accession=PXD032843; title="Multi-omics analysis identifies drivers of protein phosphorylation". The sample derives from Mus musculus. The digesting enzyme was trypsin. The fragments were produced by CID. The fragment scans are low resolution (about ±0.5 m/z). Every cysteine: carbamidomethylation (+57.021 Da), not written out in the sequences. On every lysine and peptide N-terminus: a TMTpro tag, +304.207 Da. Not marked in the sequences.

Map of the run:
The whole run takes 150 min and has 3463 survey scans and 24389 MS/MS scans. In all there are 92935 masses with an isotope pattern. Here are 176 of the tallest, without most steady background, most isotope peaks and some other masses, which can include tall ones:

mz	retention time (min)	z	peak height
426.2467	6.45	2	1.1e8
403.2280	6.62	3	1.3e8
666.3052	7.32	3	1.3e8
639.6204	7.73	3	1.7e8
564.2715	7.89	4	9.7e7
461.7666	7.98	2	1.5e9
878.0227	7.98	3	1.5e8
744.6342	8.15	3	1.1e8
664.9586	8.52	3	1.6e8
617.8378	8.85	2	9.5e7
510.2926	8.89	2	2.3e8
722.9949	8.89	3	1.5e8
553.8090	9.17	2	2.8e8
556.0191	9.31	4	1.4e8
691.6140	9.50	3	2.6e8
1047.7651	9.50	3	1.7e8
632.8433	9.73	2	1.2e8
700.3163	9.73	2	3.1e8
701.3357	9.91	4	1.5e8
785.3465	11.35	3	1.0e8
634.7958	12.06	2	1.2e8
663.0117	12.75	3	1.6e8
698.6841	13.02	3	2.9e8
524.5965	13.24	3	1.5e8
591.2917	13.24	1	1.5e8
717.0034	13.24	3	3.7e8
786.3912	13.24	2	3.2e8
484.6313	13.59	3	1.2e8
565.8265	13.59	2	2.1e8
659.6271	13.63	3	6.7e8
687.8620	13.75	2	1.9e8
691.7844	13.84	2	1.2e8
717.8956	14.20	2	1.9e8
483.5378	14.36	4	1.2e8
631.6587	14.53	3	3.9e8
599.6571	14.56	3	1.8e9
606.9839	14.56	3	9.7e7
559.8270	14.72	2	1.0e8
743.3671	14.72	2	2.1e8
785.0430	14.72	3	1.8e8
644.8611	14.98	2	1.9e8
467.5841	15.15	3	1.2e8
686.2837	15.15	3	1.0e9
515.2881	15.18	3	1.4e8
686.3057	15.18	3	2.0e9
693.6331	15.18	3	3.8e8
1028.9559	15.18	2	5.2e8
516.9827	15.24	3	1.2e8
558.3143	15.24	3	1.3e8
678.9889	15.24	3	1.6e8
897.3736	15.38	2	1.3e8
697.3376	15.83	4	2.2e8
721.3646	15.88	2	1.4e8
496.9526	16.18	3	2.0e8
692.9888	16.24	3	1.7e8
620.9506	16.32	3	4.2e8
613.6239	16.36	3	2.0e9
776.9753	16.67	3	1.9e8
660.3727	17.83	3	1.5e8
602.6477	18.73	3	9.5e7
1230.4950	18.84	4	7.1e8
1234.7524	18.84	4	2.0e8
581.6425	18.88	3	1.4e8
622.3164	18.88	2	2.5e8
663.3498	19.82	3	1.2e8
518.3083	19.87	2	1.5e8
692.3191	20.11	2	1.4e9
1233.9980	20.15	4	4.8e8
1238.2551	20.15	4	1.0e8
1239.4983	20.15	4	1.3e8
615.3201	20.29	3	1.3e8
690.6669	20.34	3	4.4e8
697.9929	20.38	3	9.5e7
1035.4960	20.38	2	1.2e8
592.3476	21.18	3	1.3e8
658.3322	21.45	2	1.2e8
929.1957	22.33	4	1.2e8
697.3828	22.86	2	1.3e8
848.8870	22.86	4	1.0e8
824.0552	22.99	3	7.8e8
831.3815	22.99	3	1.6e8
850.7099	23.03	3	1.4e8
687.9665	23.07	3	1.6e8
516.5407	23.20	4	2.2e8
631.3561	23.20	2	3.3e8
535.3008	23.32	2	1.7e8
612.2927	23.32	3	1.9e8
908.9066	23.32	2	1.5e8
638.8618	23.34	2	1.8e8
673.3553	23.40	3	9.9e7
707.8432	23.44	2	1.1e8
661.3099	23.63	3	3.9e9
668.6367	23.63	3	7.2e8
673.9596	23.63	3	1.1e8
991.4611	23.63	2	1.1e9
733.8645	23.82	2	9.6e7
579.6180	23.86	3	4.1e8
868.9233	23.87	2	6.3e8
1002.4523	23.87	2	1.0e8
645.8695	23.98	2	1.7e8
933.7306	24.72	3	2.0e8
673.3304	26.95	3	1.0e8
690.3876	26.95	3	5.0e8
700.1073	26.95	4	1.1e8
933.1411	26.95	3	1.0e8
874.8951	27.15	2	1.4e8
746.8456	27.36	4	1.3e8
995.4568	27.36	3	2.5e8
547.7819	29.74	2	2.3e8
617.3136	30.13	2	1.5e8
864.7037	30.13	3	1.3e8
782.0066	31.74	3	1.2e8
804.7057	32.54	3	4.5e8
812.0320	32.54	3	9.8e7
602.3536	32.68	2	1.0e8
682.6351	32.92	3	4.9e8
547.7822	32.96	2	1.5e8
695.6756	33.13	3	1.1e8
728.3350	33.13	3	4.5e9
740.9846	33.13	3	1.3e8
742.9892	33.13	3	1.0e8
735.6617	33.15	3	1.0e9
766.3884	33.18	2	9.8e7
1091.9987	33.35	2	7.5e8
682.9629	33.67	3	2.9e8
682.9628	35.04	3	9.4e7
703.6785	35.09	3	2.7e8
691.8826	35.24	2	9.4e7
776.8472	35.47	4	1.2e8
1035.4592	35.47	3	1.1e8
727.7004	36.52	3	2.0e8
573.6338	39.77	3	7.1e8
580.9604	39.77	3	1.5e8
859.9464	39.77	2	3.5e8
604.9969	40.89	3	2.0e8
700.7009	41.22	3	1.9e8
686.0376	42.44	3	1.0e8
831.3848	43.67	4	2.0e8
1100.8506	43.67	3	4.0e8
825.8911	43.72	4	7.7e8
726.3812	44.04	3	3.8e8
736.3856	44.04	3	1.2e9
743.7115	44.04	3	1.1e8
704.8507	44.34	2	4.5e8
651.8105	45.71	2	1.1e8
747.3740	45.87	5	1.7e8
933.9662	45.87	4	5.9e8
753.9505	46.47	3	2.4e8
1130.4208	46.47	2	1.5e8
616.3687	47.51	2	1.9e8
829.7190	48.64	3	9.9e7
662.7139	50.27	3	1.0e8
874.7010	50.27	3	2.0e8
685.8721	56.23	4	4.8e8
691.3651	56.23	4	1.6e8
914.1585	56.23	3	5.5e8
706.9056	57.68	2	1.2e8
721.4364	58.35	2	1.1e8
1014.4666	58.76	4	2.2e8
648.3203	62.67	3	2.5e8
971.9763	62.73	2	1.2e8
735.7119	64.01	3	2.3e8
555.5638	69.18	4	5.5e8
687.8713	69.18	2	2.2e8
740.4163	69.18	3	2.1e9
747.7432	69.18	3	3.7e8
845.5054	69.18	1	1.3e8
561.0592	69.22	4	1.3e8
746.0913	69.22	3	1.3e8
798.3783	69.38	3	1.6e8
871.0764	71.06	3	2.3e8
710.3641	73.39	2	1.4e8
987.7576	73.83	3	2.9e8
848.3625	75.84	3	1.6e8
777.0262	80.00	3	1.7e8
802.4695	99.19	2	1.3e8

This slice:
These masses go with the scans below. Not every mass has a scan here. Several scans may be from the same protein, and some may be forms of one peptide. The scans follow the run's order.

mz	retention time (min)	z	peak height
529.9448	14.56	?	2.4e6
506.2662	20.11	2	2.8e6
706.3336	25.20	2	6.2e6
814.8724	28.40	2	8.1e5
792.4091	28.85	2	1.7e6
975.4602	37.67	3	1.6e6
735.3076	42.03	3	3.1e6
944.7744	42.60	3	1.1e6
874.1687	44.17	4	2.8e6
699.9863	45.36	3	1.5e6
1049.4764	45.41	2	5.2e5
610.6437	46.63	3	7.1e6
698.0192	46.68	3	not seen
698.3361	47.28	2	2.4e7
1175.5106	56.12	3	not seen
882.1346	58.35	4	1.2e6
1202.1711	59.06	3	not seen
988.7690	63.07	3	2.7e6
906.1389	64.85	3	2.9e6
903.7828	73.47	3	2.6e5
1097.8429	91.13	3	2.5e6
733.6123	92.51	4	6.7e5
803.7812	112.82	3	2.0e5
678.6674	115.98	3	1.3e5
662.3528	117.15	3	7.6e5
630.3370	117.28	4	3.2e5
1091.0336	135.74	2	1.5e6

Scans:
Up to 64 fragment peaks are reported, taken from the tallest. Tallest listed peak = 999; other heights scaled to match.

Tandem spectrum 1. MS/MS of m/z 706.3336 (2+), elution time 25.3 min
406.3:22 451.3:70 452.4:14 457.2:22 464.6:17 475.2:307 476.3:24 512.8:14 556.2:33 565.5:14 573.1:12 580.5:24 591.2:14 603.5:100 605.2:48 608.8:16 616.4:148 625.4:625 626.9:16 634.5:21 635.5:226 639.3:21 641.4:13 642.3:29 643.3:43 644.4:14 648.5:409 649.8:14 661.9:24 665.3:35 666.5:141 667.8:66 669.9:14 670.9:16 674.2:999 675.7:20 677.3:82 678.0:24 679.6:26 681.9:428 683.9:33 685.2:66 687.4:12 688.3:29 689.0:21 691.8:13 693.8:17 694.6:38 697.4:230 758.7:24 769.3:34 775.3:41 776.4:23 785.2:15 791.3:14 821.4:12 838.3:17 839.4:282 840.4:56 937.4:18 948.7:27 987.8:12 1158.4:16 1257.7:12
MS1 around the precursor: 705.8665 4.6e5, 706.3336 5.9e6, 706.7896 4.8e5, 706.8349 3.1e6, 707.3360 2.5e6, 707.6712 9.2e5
Fragment matches: 406.3 b1; 475.2 b2-H3PO4; 476.3 b2-H3PO4 isotope; 556.2 y4; 642.3 a3; 643.3 y5; 644.4 y5 isotope; 697.4 p-H2O++; 769.3 b4; 839.4 y7; 840.4 y7 isotope
Rank 1: TS(+79.97)PVSFM(+15.99)SR
Est. probability: 98%

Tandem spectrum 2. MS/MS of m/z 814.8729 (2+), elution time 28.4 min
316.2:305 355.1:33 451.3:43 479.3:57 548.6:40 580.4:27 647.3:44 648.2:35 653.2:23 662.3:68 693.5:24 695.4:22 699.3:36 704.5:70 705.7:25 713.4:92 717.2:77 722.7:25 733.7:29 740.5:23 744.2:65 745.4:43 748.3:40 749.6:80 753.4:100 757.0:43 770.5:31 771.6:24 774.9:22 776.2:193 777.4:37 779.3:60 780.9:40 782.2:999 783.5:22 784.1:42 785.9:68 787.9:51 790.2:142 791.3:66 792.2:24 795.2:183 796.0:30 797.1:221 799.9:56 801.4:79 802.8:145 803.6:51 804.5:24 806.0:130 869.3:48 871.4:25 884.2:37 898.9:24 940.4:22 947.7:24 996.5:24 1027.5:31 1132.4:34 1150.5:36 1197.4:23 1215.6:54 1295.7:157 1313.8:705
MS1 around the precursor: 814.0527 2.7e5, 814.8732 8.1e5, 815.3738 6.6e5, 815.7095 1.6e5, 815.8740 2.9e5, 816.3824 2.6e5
Fragment matches: 316.2 y3; 479.3 y4; 647.3 b4-H3PO4; 704.5 b5-H3PO4; 705.7 b5-H3PO4 isotope; 740.5 y7; 802.8 b5; 803.6 b5 isotope; 806.0 p-H2O++; 1150.5 b9; 1215.6 b10-H3PO4; 1295.7 b10-H2O; 1313.8 b10
Rank 1: SS(+79.97)SVGSSSSYPIS
Est. probability: 70%
Also possible: S(+79.97)SSVGSSSSYPIS, 20%; SSS(+79.97)VGSSSSYPIS, 10%

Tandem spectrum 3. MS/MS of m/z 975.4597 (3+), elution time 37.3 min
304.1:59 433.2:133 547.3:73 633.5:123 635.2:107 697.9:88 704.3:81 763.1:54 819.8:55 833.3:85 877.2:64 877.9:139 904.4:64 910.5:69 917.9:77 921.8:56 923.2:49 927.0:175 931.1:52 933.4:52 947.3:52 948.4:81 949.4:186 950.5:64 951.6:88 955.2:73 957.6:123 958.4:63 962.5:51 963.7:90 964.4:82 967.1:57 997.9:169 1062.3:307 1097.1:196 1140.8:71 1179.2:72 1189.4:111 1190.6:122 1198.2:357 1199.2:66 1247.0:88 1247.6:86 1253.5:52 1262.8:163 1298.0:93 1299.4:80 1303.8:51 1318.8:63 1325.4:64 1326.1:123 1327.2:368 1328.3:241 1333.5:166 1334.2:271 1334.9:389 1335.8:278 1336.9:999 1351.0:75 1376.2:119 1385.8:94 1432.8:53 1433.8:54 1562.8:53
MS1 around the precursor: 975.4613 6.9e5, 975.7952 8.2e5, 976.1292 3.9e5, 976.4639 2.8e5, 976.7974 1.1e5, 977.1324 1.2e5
Fragment matches: 304.1 y2; 433.2 y3; 547.3 b3; 633.5 y8-H3PO4++; 635.2 y5; 697.9 y9-H3PO4++; 704.3 y6-H3PO4; 833.3 y7-H3PO4; 948.4 b7; 997.9 b13++; 1062.3 b14++; 1189.4 b16++ or y17++; 1190.6 b9; 1247.0 b17++; 1253.5 y18++; 1303.8 b10; 1432.8 b11; 1433.8 b11 isotope
Rank 1: GGQSNEALELEEKES(+79.97)SDEER
Est. probability: 70%
Also possible: GGQSNEALELEEKESS(+79.97)DEER, 25%

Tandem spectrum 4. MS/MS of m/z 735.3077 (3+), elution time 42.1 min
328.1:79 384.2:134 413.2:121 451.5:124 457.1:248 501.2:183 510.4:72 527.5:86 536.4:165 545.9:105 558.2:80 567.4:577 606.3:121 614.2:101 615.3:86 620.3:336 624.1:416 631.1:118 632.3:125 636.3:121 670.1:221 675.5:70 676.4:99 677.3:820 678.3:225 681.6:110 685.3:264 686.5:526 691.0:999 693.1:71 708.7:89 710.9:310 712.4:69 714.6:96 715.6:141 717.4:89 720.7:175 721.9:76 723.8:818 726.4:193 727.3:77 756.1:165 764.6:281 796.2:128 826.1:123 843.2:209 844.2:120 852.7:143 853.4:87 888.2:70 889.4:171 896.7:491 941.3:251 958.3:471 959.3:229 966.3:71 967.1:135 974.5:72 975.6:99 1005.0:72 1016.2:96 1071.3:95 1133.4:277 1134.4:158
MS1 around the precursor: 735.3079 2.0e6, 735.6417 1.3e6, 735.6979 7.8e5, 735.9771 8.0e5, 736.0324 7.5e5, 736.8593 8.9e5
Fragment matches: 413.2 y3; 536.4 y9++; 567.4 b7++; 606.3 b2; 614.2 y5; 624.1 b8++; 631.1 y6-H3PO4; 677.3 b3; 678.3 b3 isotope; 681.6 b9++; 843.2 y7; 844.2 y7 isotope; 852.7 b12++; 889.4 b5; 896.7 b13++; 958.3 y8; 959.3 y8 isotope; 966.3 b15-H3PO4++; 1071.3 y9; 1133.4 b7; 1134.4 b7 isotope
Rank 1: WDAPDDELDNDNSS(+79.97)AR
Est. probability: 65%
Also possible: WDAPDDELDNDNS(+79.97)SAR, 35%

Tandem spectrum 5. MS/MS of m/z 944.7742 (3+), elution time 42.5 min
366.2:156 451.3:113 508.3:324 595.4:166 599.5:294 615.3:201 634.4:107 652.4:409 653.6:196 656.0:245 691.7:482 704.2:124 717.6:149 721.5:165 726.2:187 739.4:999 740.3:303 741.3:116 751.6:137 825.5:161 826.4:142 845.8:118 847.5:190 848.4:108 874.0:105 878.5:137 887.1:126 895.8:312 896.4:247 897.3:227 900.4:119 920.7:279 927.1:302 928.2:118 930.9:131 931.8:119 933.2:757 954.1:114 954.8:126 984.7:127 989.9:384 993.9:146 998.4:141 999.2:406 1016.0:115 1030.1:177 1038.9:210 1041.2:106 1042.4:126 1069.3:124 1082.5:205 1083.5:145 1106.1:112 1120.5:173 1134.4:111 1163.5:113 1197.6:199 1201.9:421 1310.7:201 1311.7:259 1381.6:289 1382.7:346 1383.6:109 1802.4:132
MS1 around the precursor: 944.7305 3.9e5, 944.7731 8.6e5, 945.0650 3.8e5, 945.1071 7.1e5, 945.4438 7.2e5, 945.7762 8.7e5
Fragment matches: 451.3 y1; 508.3 y2; 595.4 y3; 599.5 b8++; 634.4 y4-H2O; 652.4 y4; 653.6 y4 isotope; 691.7 b10++; 721.5 y5-H2O; 726.2 y11++ or b11-H2O++; 739.4 y5; 740.3 y5 isotope; 825.5 b5; 930.9 y15-H2O++; 1042.4 b17-H3PO4++; 1082.5 b7; 1083.5 b7 isotope; 1120.5 y8; 1197.6 b8; 1310.7 b9; 1381.6 b10
Rank 1: TYANAEQDLASEDDS(+79.97)VSGSGK
Est. probability: 50%
Also possible: TYANAEQDLAS(+79.97)EDDSVSGSGK, 45%

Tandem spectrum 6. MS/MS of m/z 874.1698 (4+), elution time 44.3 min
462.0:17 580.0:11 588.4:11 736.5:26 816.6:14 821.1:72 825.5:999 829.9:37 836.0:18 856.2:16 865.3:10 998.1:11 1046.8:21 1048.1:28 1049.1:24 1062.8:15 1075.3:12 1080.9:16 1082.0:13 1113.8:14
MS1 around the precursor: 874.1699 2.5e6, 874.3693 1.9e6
Fragment matches: none made
Rank 1: GGQS(+79.97)NEALELEEKES(+79.97)SDEERGK
Est. probability: 20%
Also possible: GGQS(+79.97)NEALELEEKESS(+79.97)DEERGK, 20%; GGQSNEALELEEKES(+79.97)S(+79.97)DEERGK, 20%

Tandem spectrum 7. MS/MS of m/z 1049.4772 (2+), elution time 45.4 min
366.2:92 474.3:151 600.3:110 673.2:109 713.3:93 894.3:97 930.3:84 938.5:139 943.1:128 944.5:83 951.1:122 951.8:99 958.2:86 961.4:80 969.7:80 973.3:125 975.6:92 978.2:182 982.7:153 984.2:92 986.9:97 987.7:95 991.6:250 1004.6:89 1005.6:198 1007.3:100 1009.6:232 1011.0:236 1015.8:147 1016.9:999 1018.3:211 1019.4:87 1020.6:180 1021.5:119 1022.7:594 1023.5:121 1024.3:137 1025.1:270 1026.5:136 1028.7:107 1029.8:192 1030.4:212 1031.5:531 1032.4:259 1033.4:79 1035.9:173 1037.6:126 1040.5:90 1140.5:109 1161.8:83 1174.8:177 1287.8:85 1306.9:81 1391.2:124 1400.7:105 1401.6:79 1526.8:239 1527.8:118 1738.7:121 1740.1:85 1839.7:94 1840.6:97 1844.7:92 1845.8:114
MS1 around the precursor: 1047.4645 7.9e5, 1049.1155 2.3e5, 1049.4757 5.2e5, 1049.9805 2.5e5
Fragment matches: 474.3 y4; 600.3 y6-H3PO4; 713.3 y7-H3PO4; 938.5 b6; 958.2 y8; 961.4 y9-H3PO4; 1022.7 b7-NH3; 1023.5 b7-NH3 isotope; 1040.5 p-H2O++; 1140.5 b8; 1287.8 b9; 1400.7 b10; 1401.6 b10 isotope; 1526.8 b12-H3PO4; 1527.8 b12-H3PO4 isotope; 1738.7 b14-H3PO4
Rank 1: ETMSGQTTFLGS(+79.97)PDSR
Est. probability: 95%

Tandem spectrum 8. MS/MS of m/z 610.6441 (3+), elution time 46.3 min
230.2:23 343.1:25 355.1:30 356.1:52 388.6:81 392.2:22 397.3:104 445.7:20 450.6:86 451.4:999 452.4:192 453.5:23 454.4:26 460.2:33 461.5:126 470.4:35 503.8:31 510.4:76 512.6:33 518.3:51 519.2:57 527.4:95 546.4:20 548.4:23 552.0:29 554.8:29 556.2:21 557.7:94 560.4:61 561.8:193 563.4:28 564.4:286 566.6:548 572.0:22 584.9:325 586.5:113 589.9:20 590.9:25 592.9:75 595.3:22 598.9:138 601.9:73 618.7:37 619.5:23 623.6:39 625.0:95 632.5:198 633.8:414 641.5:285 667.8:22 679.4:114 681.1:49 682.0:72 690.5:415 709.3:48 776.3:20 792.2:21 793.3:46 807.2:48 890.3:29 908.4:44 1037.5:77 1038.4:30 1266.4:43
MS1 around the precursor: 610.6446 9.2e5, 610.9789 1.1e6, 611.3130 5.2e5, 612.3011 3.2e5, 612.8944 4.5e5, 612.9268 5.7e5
Fragment matches: 392.2 b1; 397.3 y4++; 451.4 y1; 452.4 y1 isotope; 461.5 y5++; 470.4 b6-H3PO4++; 519.2 b6++; 527.4 b7-H3PO4++; 546.4 y2-H2O; 564.4 y2; 584.9 b8-H3PO4++; 625.0 b8-H2O++; 633.8 b8++; 641.5 b9-H3PO4++; 679.4 y3; 690.5 b9++; 709.3 b4-H3PO4; 793.3 y4; 807.2 b4; 908.4 b5; 1037.5 b6; 1038.4 b6 isotope; 1266.4 b8
Rank 1: ST(+79.97)SFTENDLK
Est. probability: 40%
Also possible: STS(+79.97)FTENDLK, 40%; S(+79.97)TSFTENDLK, 15%

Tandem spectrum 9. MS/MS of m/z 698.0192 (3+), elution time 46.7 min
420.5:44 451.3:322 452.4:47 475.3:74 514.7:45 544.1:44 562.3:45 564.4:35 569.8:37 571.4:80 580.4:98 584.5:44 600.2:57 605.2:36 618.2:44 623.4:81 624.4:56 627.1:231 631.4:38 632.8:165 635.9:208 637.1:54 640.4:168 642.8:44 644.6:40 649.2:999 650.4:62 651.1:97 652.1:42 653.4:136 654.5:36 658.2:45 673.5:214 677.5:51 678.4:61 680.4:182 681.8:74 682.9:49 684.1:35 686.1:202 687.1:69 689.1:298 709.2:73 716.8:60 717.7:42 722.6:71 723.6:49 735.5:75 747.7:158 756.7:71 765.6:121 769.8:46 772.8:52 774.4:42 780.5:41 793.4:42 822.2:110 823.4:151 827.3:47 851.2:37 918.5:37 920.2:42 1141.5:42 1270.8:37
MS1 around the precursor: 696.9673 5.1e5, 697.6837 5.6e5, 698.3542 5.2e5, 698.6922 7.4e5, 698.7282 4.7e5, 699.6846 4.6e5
Fragment matches: 451.3 y1; 452.4 y1 isotope; 514.7 b7++; 571.4 b8++; 580.4 y2; 632.8 y8++; 635.9 b9++; 709.2 y3; 747.7 b11-H2O++; 822.2 y4; 1141.5 b8
Rank 1: GGQS(+79.97)NEALELEEK
Est. probability: 99%

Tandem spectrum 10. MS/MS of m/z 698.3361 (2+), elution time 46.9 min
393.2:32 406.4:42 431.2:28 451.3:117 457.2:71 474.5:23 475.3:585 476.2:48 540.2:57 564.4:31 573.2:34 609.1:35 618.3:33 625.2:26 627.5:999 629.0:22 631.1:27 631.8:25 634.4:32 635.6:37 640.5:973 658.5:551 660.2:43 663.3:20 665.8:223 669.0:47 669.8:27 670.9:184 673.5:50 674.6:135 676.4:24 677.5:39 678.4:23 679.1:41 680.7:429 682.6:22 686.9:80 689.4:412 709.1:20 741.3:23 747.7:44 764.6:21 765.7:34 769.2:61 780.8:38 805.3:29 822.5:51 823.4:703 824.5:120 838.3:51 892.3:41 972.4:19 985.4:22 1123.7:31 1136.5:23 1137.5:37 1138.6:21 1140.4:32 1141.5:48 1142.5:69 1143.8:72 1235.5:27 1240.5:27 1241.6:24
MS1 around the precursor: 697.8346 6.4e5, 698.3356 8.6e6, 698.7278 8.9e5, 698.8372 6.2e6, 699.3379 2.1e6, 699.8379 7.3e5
Relative to scan 1, this peptide measures about 16.00 Da lighter. The peaks in common include that scan's b1. Shifted by that mass: that scan's y4 to 540.2, y5 to 627.5, y7 to 823.4.
Fragment matches: 393.2 y3; 406.4 b1; 475.3 b2-H3PO4; 476.2 b2-H3PO4 isotope; 540.2 y4; 573.2 b2; 627.5 y5; 689.4 p-H2O++; 805.3 y7-H2O; 823.4 y7; 824.5 y7 isotope; 892.3 y8-H3PO4; 972.4 y8-H2O; 985.4 b6-H2O; 1123.7 b8-H3PO4
Rank 1: TS(+79.97)PVSFMSR
Est. probability: 99%

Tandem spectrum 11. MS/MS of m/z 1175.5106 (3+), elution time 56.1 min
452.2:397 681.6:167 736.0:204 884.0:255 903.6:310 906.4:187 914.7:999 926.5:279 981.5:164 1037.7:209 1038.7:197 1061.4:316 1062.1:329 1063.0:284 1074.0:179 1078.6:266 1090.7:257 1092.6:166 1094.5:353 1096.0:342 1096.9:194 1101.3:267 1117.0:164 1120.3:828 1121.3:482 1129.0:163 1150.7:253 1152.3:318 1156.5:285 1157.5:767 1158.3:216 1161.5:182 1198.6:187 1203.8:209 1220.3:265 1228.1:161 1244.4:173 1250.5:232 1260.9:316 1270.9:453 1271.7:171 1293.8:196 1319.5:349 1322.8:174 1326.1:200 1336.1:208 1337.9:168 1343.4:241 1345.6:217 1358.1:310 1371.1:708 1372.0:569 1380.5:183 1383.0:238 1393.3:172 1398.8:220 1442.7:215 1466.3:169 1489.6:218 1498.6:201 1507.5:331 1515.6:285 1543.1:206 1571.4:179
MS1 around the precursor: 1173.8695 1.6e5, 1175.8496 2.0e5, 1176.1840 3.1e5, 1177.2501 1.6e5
Fragment matches: 452.2 b1; 926.5 y8; 1092.6 a9; 1094.5 b23-H2O++; 1120.3 b9; 1121.3 b9 isotope; 1156.5 y10; 1319.5 y11; 1358.1 b27++; 1489.6 b13
Rank 1: FPSGNQGGAGPSQGSGGGTGGSVYTEDNDDDLYG
Est. probability: 60%

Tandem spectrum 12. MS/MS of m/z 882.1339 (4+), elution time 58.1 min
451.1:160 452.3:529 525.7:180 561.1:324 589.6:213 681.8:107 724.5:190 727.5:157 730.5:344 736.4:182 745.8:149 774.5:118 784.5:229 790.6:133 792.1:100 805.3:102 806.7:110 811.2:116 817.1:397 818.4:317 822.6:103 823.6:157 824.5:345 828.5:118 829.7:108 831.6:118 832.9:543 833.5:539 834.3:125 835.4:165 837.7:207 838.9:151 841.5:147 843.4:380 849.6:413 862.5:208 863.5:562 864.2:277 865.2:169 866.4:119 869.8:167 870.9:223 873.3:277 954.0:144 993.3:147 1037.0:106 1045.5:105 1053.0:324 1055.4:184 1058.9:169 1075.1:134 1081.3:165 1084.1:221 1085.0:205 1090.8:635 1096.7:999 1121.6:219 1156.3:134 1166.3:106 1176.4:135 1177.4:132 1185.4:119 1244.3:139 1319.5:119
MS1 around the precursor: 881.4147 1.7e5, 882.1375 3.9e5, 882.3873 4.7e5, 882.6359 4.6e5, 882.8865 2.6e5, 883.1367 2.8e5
Fragment matches: 452.3 b1; 811.2 y7; 954.0 b19++; 993.3 b7; 1055.4 y9; 1121.6 b9; 1156.3 y10; 1319.5 y11
Rank 1: FPSGN(+0.98)QGGAGPSQGSGGGTGGSVYTEDNDDDLYG
Est. probability: 35%
Also possible: FPSGNQ(+0.98)GGAGPSQGSGGGTGGSVYTEDNDDDLYG, 10%

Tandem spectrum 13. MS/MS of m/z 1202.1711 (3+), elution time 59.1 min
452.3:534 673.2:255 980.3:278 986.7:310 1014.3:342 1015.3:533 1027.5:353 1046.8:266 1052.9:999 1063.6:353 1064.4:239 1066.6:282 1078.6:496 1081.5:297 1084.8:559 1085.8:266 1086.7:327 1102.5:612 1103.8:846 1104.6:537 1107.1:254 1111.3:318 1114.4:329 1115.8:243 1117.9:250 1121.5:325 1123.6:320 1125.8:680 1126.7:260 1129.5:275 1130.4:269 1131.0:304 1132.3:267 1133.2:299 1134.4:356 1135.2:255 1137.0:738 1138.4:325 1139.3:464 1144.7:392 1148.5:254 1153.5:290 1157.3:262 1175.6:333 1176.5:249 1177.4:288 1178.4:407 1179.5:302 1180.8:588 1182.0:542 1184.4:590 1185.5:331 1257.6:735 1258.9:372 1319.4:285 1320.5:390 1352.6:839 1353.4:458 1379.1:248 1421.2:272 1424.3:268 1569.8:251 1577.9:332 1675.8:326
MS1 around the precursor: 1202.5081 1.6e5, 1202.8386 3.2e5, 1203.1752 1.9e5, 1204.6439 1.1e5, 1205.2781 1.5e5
Fragment matches: 452.3 b1; 1015.3 b6; 1129.5 b8; 1257.6 b10; 1319.4 y11; 1569.8 b13 or b30++
Rank 1: FPS(+79.97)GNQGGAGPSQGSGGGTGGSVYTEDNDDDLYG
Est. probability: 35%
Also possible: FPSGNQGGAGPSQGSGGGTGGS(+79.97)VYTEDNDDDLYG, 5%

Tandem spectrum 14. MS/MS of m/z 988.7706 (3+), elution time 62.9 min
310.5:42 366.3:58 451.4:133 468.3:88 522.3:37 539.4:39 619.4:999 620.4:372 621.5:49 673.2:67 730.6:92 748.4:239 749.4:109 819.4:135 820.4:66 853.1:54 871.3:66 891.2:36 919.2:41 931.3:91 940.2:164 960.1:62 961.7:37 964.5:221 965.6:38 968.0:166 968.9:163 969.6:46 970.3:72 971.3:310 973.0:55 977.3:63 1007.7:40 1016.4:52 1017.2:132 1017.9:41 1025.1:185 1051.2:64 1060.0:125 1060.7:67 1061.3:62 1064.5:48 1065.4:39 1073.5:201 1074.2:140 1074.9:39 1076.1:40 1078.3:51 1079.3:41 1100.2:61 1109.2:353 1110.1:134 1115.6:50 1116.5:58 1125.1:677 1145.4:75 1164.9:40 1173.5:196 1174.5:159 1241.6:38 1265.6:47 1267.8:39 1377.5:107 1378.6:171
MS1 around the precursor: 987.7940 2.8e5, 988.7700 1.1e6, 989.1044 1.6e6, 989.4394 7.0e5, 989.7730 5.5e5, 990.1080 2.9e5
Fragment matches: 451.4 y1; 468.3 b1; 522.3 y2; 539.4 b2; 619.4 y3; 620.4 y3 isotope; 748.4 y4; 749.4 y4 isotope; 819.4 y5; 931.3 b6-H2O; 968.0 b15-H3PO4++; 1017.2 b15++; 1060.0 b17-H3PO4++; 1078.3 b7; 1079.3 b7 isotope; 1109.2 b17++; 1173.5 b18++; 1377.5 b10
Rank 1: YAGS(+79.97)GEEDALS(+79.97)EEDDLAEPAK
Est. probability: 98%

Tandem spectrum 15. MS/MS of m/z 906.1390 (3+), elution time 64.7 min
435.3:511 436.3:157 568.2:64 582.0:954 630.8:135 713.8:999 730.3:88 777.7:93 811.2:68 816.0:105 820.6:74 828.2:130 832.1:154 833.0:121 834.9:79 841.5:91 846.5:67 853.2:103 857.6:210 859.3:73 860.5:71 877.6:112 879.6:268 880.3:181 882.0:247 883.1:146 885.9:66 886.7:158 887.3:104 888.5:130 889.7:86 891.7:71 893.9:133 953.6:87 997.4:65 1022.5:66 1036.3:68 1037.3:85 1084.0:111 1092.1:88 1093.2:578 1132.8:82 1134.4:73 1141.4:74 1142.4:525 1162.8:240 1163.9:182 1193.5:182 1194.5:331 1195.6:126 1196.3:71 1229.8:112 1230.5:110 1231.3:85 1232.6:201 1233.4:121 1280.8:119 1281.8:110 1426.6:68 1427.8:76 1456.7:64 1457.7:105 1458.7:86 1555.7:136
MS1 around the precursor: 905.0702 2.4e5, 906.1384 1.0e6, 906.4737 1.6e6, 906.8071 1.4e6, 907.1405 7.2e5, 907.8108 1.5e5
Fragment matches: 435.3 y3; 436.3 y3 isotope; 582.0 b5++; 713.8 b8-H3PO4++; 730.3 b4; 777.7 y13++; 811.2 b9++; 997.4 y8; 1084.0 b14++; 1132.8 b15-H2O++; 1162.8 b5; 1163.9 b5 isotope; 1193.5 y10; 1456.7 y13-H3PO4; 1457.7 y12; 1458.7 y12 isotope
Rank 1: PNLTKPPS(+79.97)PVTCVSDPYR
Est. probability: 85%

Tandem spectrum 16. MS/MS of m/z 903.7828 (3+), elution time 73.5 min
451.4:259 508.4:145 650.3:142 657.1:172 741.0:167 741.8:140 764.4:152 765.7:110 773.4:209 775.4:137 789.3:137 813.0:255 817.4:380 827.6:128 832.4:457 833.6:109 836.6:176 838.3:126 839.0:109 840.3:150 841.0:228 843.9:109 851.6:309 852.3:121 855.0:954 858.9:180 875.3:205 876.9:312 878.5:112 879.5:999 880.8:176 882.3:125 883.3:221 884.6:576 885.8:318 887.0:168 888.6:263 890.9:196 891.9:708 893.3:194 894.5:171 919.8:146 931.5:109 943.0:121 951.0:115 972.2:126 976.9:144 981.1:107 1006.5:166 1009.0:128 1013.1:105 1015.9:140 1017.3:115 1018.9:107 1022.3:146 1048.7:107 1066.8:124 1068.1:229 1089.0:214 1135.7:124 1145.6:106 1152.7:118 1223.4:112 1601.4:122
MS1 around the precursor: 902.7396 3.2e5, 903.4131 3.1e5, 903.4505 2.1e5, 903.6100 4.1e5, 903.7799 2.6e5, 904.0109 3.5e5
Fragment matches: none made
Rank 1: no reliable match

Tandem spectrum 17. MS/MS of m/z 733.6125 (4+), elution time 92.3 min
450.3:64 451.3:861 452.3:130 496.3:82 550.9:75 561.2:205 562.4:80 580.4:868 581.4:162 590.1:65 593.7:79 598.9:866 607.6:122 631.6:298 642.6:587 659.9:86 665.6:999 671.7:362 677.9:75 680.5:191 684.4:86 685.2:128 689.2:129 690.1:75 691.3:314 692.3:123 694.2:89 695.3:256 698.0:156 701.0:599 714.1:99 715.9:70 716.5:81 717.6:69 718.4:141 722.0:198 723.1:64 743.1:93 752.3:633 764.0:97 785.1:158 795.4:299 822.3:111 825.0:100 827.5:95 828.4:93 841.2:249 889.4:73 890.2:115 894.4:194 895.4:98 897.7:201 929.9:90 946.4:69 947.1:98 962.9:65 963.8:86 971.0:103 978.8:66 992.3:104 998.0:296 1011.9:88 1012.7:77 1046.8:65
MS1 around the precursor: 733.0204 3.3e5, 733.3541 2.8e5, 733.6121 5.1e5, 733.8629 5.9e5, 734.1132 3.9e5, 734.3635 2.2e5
Fragment matches: 451.3 y1; 452.3 y1 isotope; 580.4 y2; 581.4 y2 isotope; 743.1 b12-H3PO4++; 822.3 y4; 825.0 y13++; 841.2 b14-H3PO4++; 890.2 b14++; 894.4 b5-H3PO4; 895.4 b5-H3PO4 isotope; 897.7 b15-H3PO4++; 946.4 b15++; 962.9 b16-H3PO4++; 992.3 b5
Rank 1: QM(+15.99)NMS(+79.97)PPPGNAGPVIMSLEEK
Est. probability: 65%
Also possible: QMNM(+15.99)S(+79.97)PPPGNAGPVIMSLEEK, 20%

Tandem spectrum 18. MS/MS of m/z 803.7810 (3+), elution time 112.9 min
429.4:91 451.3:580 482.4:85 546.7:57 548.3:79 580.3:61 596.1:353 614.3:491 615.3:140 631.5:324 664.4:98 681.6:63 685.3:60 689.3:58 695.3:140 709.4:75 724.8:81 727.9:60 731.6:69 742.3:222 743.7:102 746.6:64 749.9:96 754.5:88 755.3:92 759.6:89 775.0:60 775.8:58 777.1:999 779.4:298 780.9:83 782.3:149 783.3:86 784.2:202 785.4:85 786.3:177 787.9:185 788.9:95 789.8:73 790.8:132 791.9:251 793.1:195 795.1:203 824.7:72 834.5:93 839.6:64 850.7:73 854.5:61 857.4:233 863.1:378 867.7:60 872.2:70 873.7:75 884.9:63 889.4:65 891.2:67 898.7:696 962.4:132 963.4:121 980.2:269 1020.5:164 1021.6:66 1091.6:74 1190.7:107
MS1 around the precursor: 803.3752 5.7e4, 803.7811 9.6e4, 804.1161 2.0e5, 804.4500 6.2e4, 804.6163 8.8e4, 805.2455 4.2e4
Fragment matches: 451.3 y1; 580.3 y2; 596.1 y8++; 631.5 y9++; 664.4 y3-NH3; 681.6 y3; 685.3 b11-H2O++; 695.3 y10++; 742.3 b5; 749.9 b12-H2O++; 759.6 b13-H3PO4++; 786.3 y11++; 834.5 y12++; 839.6 b6; 980.2 b16++; 1020.5 b7; 1021.6 b7 isotope; 1190.7 y8
Rank 1: VGPLAPT(+79.97)QAPAEVITEK
Est. probability: 99%

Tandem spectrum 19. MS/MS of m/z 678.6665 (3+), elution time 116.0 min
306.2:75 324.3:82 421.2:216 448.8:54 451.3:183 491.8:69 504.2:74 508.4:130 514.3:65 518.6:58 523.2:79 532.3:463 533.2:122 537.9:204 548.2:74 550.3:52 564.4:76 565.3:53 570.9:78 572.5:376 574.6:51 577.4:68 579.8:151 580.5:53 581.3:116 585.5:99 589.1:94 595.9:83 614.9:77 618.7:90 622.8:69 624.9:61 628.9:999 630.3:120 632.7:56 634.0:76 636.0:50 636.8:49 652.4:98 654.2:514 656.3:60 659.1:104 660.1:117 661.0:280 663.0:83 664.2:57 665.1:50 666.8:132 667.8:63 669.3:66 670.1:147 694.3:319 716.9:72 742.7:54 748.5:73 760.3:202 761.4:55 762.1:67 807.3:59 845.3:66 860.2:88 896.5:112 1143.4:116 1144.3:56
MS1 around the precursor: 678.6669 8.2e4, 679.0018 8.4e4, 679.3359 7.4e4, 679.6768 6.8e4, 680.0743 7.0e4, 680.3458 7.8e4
Fragment matches: 306.2 y3-H2O; 324.3 y3 or y6++; 421.2 y4; 532.3 b7-H3PO4++ or y5-H2O; 537.9 b6++; 550.3 y5; 572.5 b7-H2O++; 581.3 b7++; 585.5 b2; 589.1 b8-H3PO4++; 628.9 b8-H2O++; 694.3 b9++; 760.3 y7; 761.4 y7 isotope
Rank 1: LS(+79.97)SSWESLLPEPAHP
Est. probability: 40%
Also possible: LSSS(+79.97)WESLLPEPAHP, 35%; LSS(+79.97)SWESLLPEPAHP, 25%

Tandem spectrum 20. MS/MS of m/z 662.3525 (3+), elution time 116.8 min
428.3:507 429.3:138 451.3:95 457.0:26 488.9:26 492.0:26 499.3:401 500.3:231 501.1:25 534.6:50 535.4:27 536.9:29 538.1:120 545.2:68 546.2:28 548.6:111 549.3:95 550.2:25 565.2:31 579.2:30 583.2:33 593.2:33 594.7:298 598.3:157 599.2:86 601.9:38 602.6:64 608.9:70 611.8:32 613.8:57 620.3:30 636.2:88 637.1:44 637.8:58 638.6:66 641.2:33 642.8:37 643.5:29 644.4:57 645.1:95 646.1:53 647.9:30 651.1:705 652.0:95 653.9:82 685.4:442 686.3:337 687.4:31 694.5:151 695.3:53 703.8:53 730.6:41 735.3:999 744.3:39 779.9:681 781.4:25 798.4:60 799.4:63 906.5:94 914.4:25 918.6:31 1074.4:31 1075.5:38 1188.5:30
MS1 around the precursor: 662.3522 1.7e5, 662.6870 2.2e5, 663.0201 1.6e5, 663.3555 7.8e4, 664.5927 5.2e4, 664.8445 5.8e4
Fragment matches: 428.3 y4; 429.3 y4 isotope; 499.3 y5; 594.7 b7++; 598.3 y6; 601.9 b8-H3PO4++; 644.4 a3; 651.1 b8++; 685.4 y7; 694.5 b9++; 730.6 b11-H3PO4++; 798.4 y8; 914.4 b5; 1074.4 b6
Rank 1: SLS(+79.97)ELCLISVAPGVR
Est. probability: 70%
Also possible: S(+79.97)LSELCLISVAPGVR, 25%

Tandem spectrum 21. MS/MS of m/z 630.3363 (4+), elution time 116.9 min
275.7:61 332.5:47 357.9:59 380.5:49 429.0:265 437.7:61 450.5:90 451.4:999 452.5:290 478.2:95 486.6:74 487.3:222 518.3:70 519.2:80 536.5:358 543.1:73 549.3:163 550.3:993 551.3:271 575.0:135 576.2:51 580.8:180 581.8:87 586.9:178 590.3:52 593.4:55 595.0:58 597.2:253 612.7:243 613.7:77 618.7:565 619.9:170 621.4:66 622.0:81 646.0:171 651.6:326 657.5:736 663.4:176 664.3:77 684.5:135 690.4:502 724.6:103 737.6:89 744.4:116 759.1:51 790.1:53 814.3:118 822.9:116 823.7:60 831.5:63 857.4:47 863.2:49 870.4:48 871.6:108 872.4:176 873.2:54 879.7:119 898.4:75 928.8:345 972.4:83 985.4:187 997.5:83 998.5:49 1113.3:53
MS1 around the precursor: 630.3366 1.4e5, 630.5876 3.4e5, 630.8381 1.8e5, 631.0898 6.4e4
Fragment matches: 275.7 y2++; 451.4 y1; 452.5 y1 isotope; 518.3 b3-H3PO4; 550.3 y2; 551.3 y2 isotope; 593.4 b8++; 657.5 b9++; 663.4 y3; 664.3 y3 isotope; 724.6 y10++; 744.4 b4; 831.5 y12++; 857.4 b5; 872.4 b13++; 879.7 b14-H3PO4++ or y13-NH3++; 928.8 b14++; 972.4 b6; 985.4 b16-H3PO4++ or b15++
Rank 1: GS(+79.97)SQLDVNEEVEALIVK
Est. probability: 50%
Also possible: GSS(+79.97)QLDVNEEVEALIVK, 50%

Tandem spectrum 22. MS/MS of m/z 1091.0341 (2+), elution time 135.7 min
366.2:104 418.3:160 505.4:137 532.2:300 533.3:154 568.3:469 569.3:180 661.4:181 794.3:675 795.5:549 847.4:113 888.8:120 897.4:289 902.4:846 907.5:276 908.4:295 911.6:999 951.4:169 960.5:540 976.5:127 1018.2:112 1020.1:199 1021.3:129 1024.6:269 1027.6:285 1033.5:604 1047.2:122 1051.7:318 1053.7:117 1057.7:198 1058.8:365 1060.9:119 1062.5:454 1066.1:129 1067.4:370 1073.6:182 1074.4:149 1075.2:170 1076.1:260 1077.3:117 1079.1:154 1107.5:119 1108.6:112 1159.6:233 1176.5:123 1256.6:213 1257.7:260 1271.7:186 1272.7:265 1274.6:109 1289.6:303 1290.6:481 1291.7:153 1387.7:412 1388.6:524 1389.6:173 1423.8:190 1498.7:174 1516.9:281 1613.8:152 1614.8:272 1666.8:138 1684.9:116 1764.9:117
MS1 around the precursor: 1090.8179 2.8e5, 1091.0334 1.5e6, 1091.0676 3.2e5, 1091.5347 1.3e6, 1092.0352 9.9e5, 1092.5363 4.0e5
Fragment matches: 418.3 b1; 505.4 b2; 568.3 y5; 569.3 y5 isotope; 661.4 b4-H3PO4; 794.3 y7; 847.4 b5-H3PO4; 907.5 y8; 976.5 b6-H3PO4; 1107.5 y10; 1176.5 b8-H3PO4; 1256.6 b8-H2O; 1274.6 b8; 1289.6 b9-H3PO4; 1387.7 b9; 1613.8 b11
Rank 1: LSSS(+79.97)WESLLPEPAHPF
Est. probability: 55%
Also possible: LSS(+79.97)SWESLLPEPAHPF, 40%

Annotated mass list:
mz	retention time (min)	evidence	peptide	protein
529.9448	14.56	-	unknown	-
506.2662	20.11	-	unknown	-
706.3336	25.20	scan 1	TS(+79.97)PVSFM(+15.99)SR	Sptb
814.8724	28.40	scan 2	SS(+79.97)SVGSSSSYPIS (site uncertain)	Plec
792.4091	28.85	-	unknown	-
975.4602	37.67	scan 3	GGQSNEALELEEKES(+79.97)SDEER (site uncertain)	Smim24
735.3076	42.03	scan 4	WDAPDDELDNDNSS(+79.97)AR (site uncertain)	Sptb
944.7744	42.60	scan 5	TYANAEQDLASEDDS(+79.97)VSGSGK (site uncertain)	Abcc1
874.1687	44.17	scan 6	GGQS(+79.97)NEALELEEKES(+79.97)SDEERGK (only a guess)	Smim24, if the peptide is right
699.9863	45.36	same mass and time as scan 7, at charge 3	ETMSGQTTFLGS(+79.97)PDSR	Osbpl5
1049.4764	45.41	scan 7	ETMSGQTTFLGS(+79.97)PDSR	Osbpl5
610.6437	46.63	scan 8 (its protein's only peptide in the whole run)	ST(+79.97)SFTENDLK (site uncertain)	Synpo (rests on one peptide)
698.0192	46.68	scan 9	GGQS(+79.97)NEALELEEK	Smim24
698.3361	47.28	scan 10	TS(+79.97)PVSFMSR	Sptb
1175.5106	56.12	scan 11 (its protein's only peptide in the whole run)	FPSGNQGGAGPSQGSGGGTGGSVYTEDNDDDLYG (uncertain)	Vcp, if the peptide is right (rests on one peptide)
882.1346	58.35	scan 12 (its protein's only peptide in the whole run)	FPSGN(+0.98)QGGAGPSQGSGGGTGGSVYTEDNDDDLYG (only a guess)	Vcp, if the peptide is right (rests on one peptide)
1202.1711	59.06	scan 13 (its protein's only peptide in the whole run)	FPS(+79.97)GNQGGAGPSQGSGGGTGGSVYTEDNDDDLYG (only a guess)	Vcp, if the peptide is right (rests on one peptide)
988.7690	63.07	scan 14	YAGS(+79.97)GEEDALS(+79.97)EEDDLAEPAK	Tut7
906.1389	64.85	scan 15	PNLTKPPS(+79.97)PVTCVSDPYR	Tut7
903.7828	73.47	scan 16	unknown	-
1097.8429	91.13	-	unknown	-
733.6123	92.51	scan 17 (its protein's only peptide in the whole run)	QM(+15.99)NMS(+79.97)PPPGNAGPVIMSLEEK (site uncertain)	Pabpn1 (rests on one peptide)
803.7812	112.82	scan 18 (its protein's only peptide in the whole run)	VGPLAPT(+79.97)QAPAEVITEK	Nphp4 (rests on one peptide)
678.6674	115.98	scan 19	LS(+79.97)SSWESLLPEPAHP (site uncertain)	Sptb
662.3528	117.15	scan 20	SLS(+79.97)ELCLISVAPGVR (site uncertain)	Plekhg5
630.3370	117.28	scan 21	GS(+79.97)SQLDVNEEVEALIVK (site uncertain)	Abcc1
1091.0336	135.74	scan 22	LSSS(+79.97)WESLLPEPAHPF (site uncertain)	Sptb

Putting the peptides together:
- Scans 1, 4, 10, 19 and 22: 4 peptides of Spectrin beta chain, erythrocytic (Sptb, P15508). These scans cover residues 23-38 and 2104-2128 of its 2128 residues.
- Scans 3 and 9: 2 peptides of Small integral membrane protein 24 (Smim24, Q0VG18). These scans cover residues 95-114 of its 120 residues. Scan 6 may belong here too.
- Scans 5 and 21: 2 peptides of Multidrug resistance-associated protein 1 (Abcc1, O35379). These scans cover residues 288-304 and 868-888 of its 1528 residues.
- Scans 14 and 15: 2 peptides of Terminal uridylyltransferase 7 (Tut7, Q5BLK4). These scans cover residues 638-655 and 881-901 of its 1491 residues.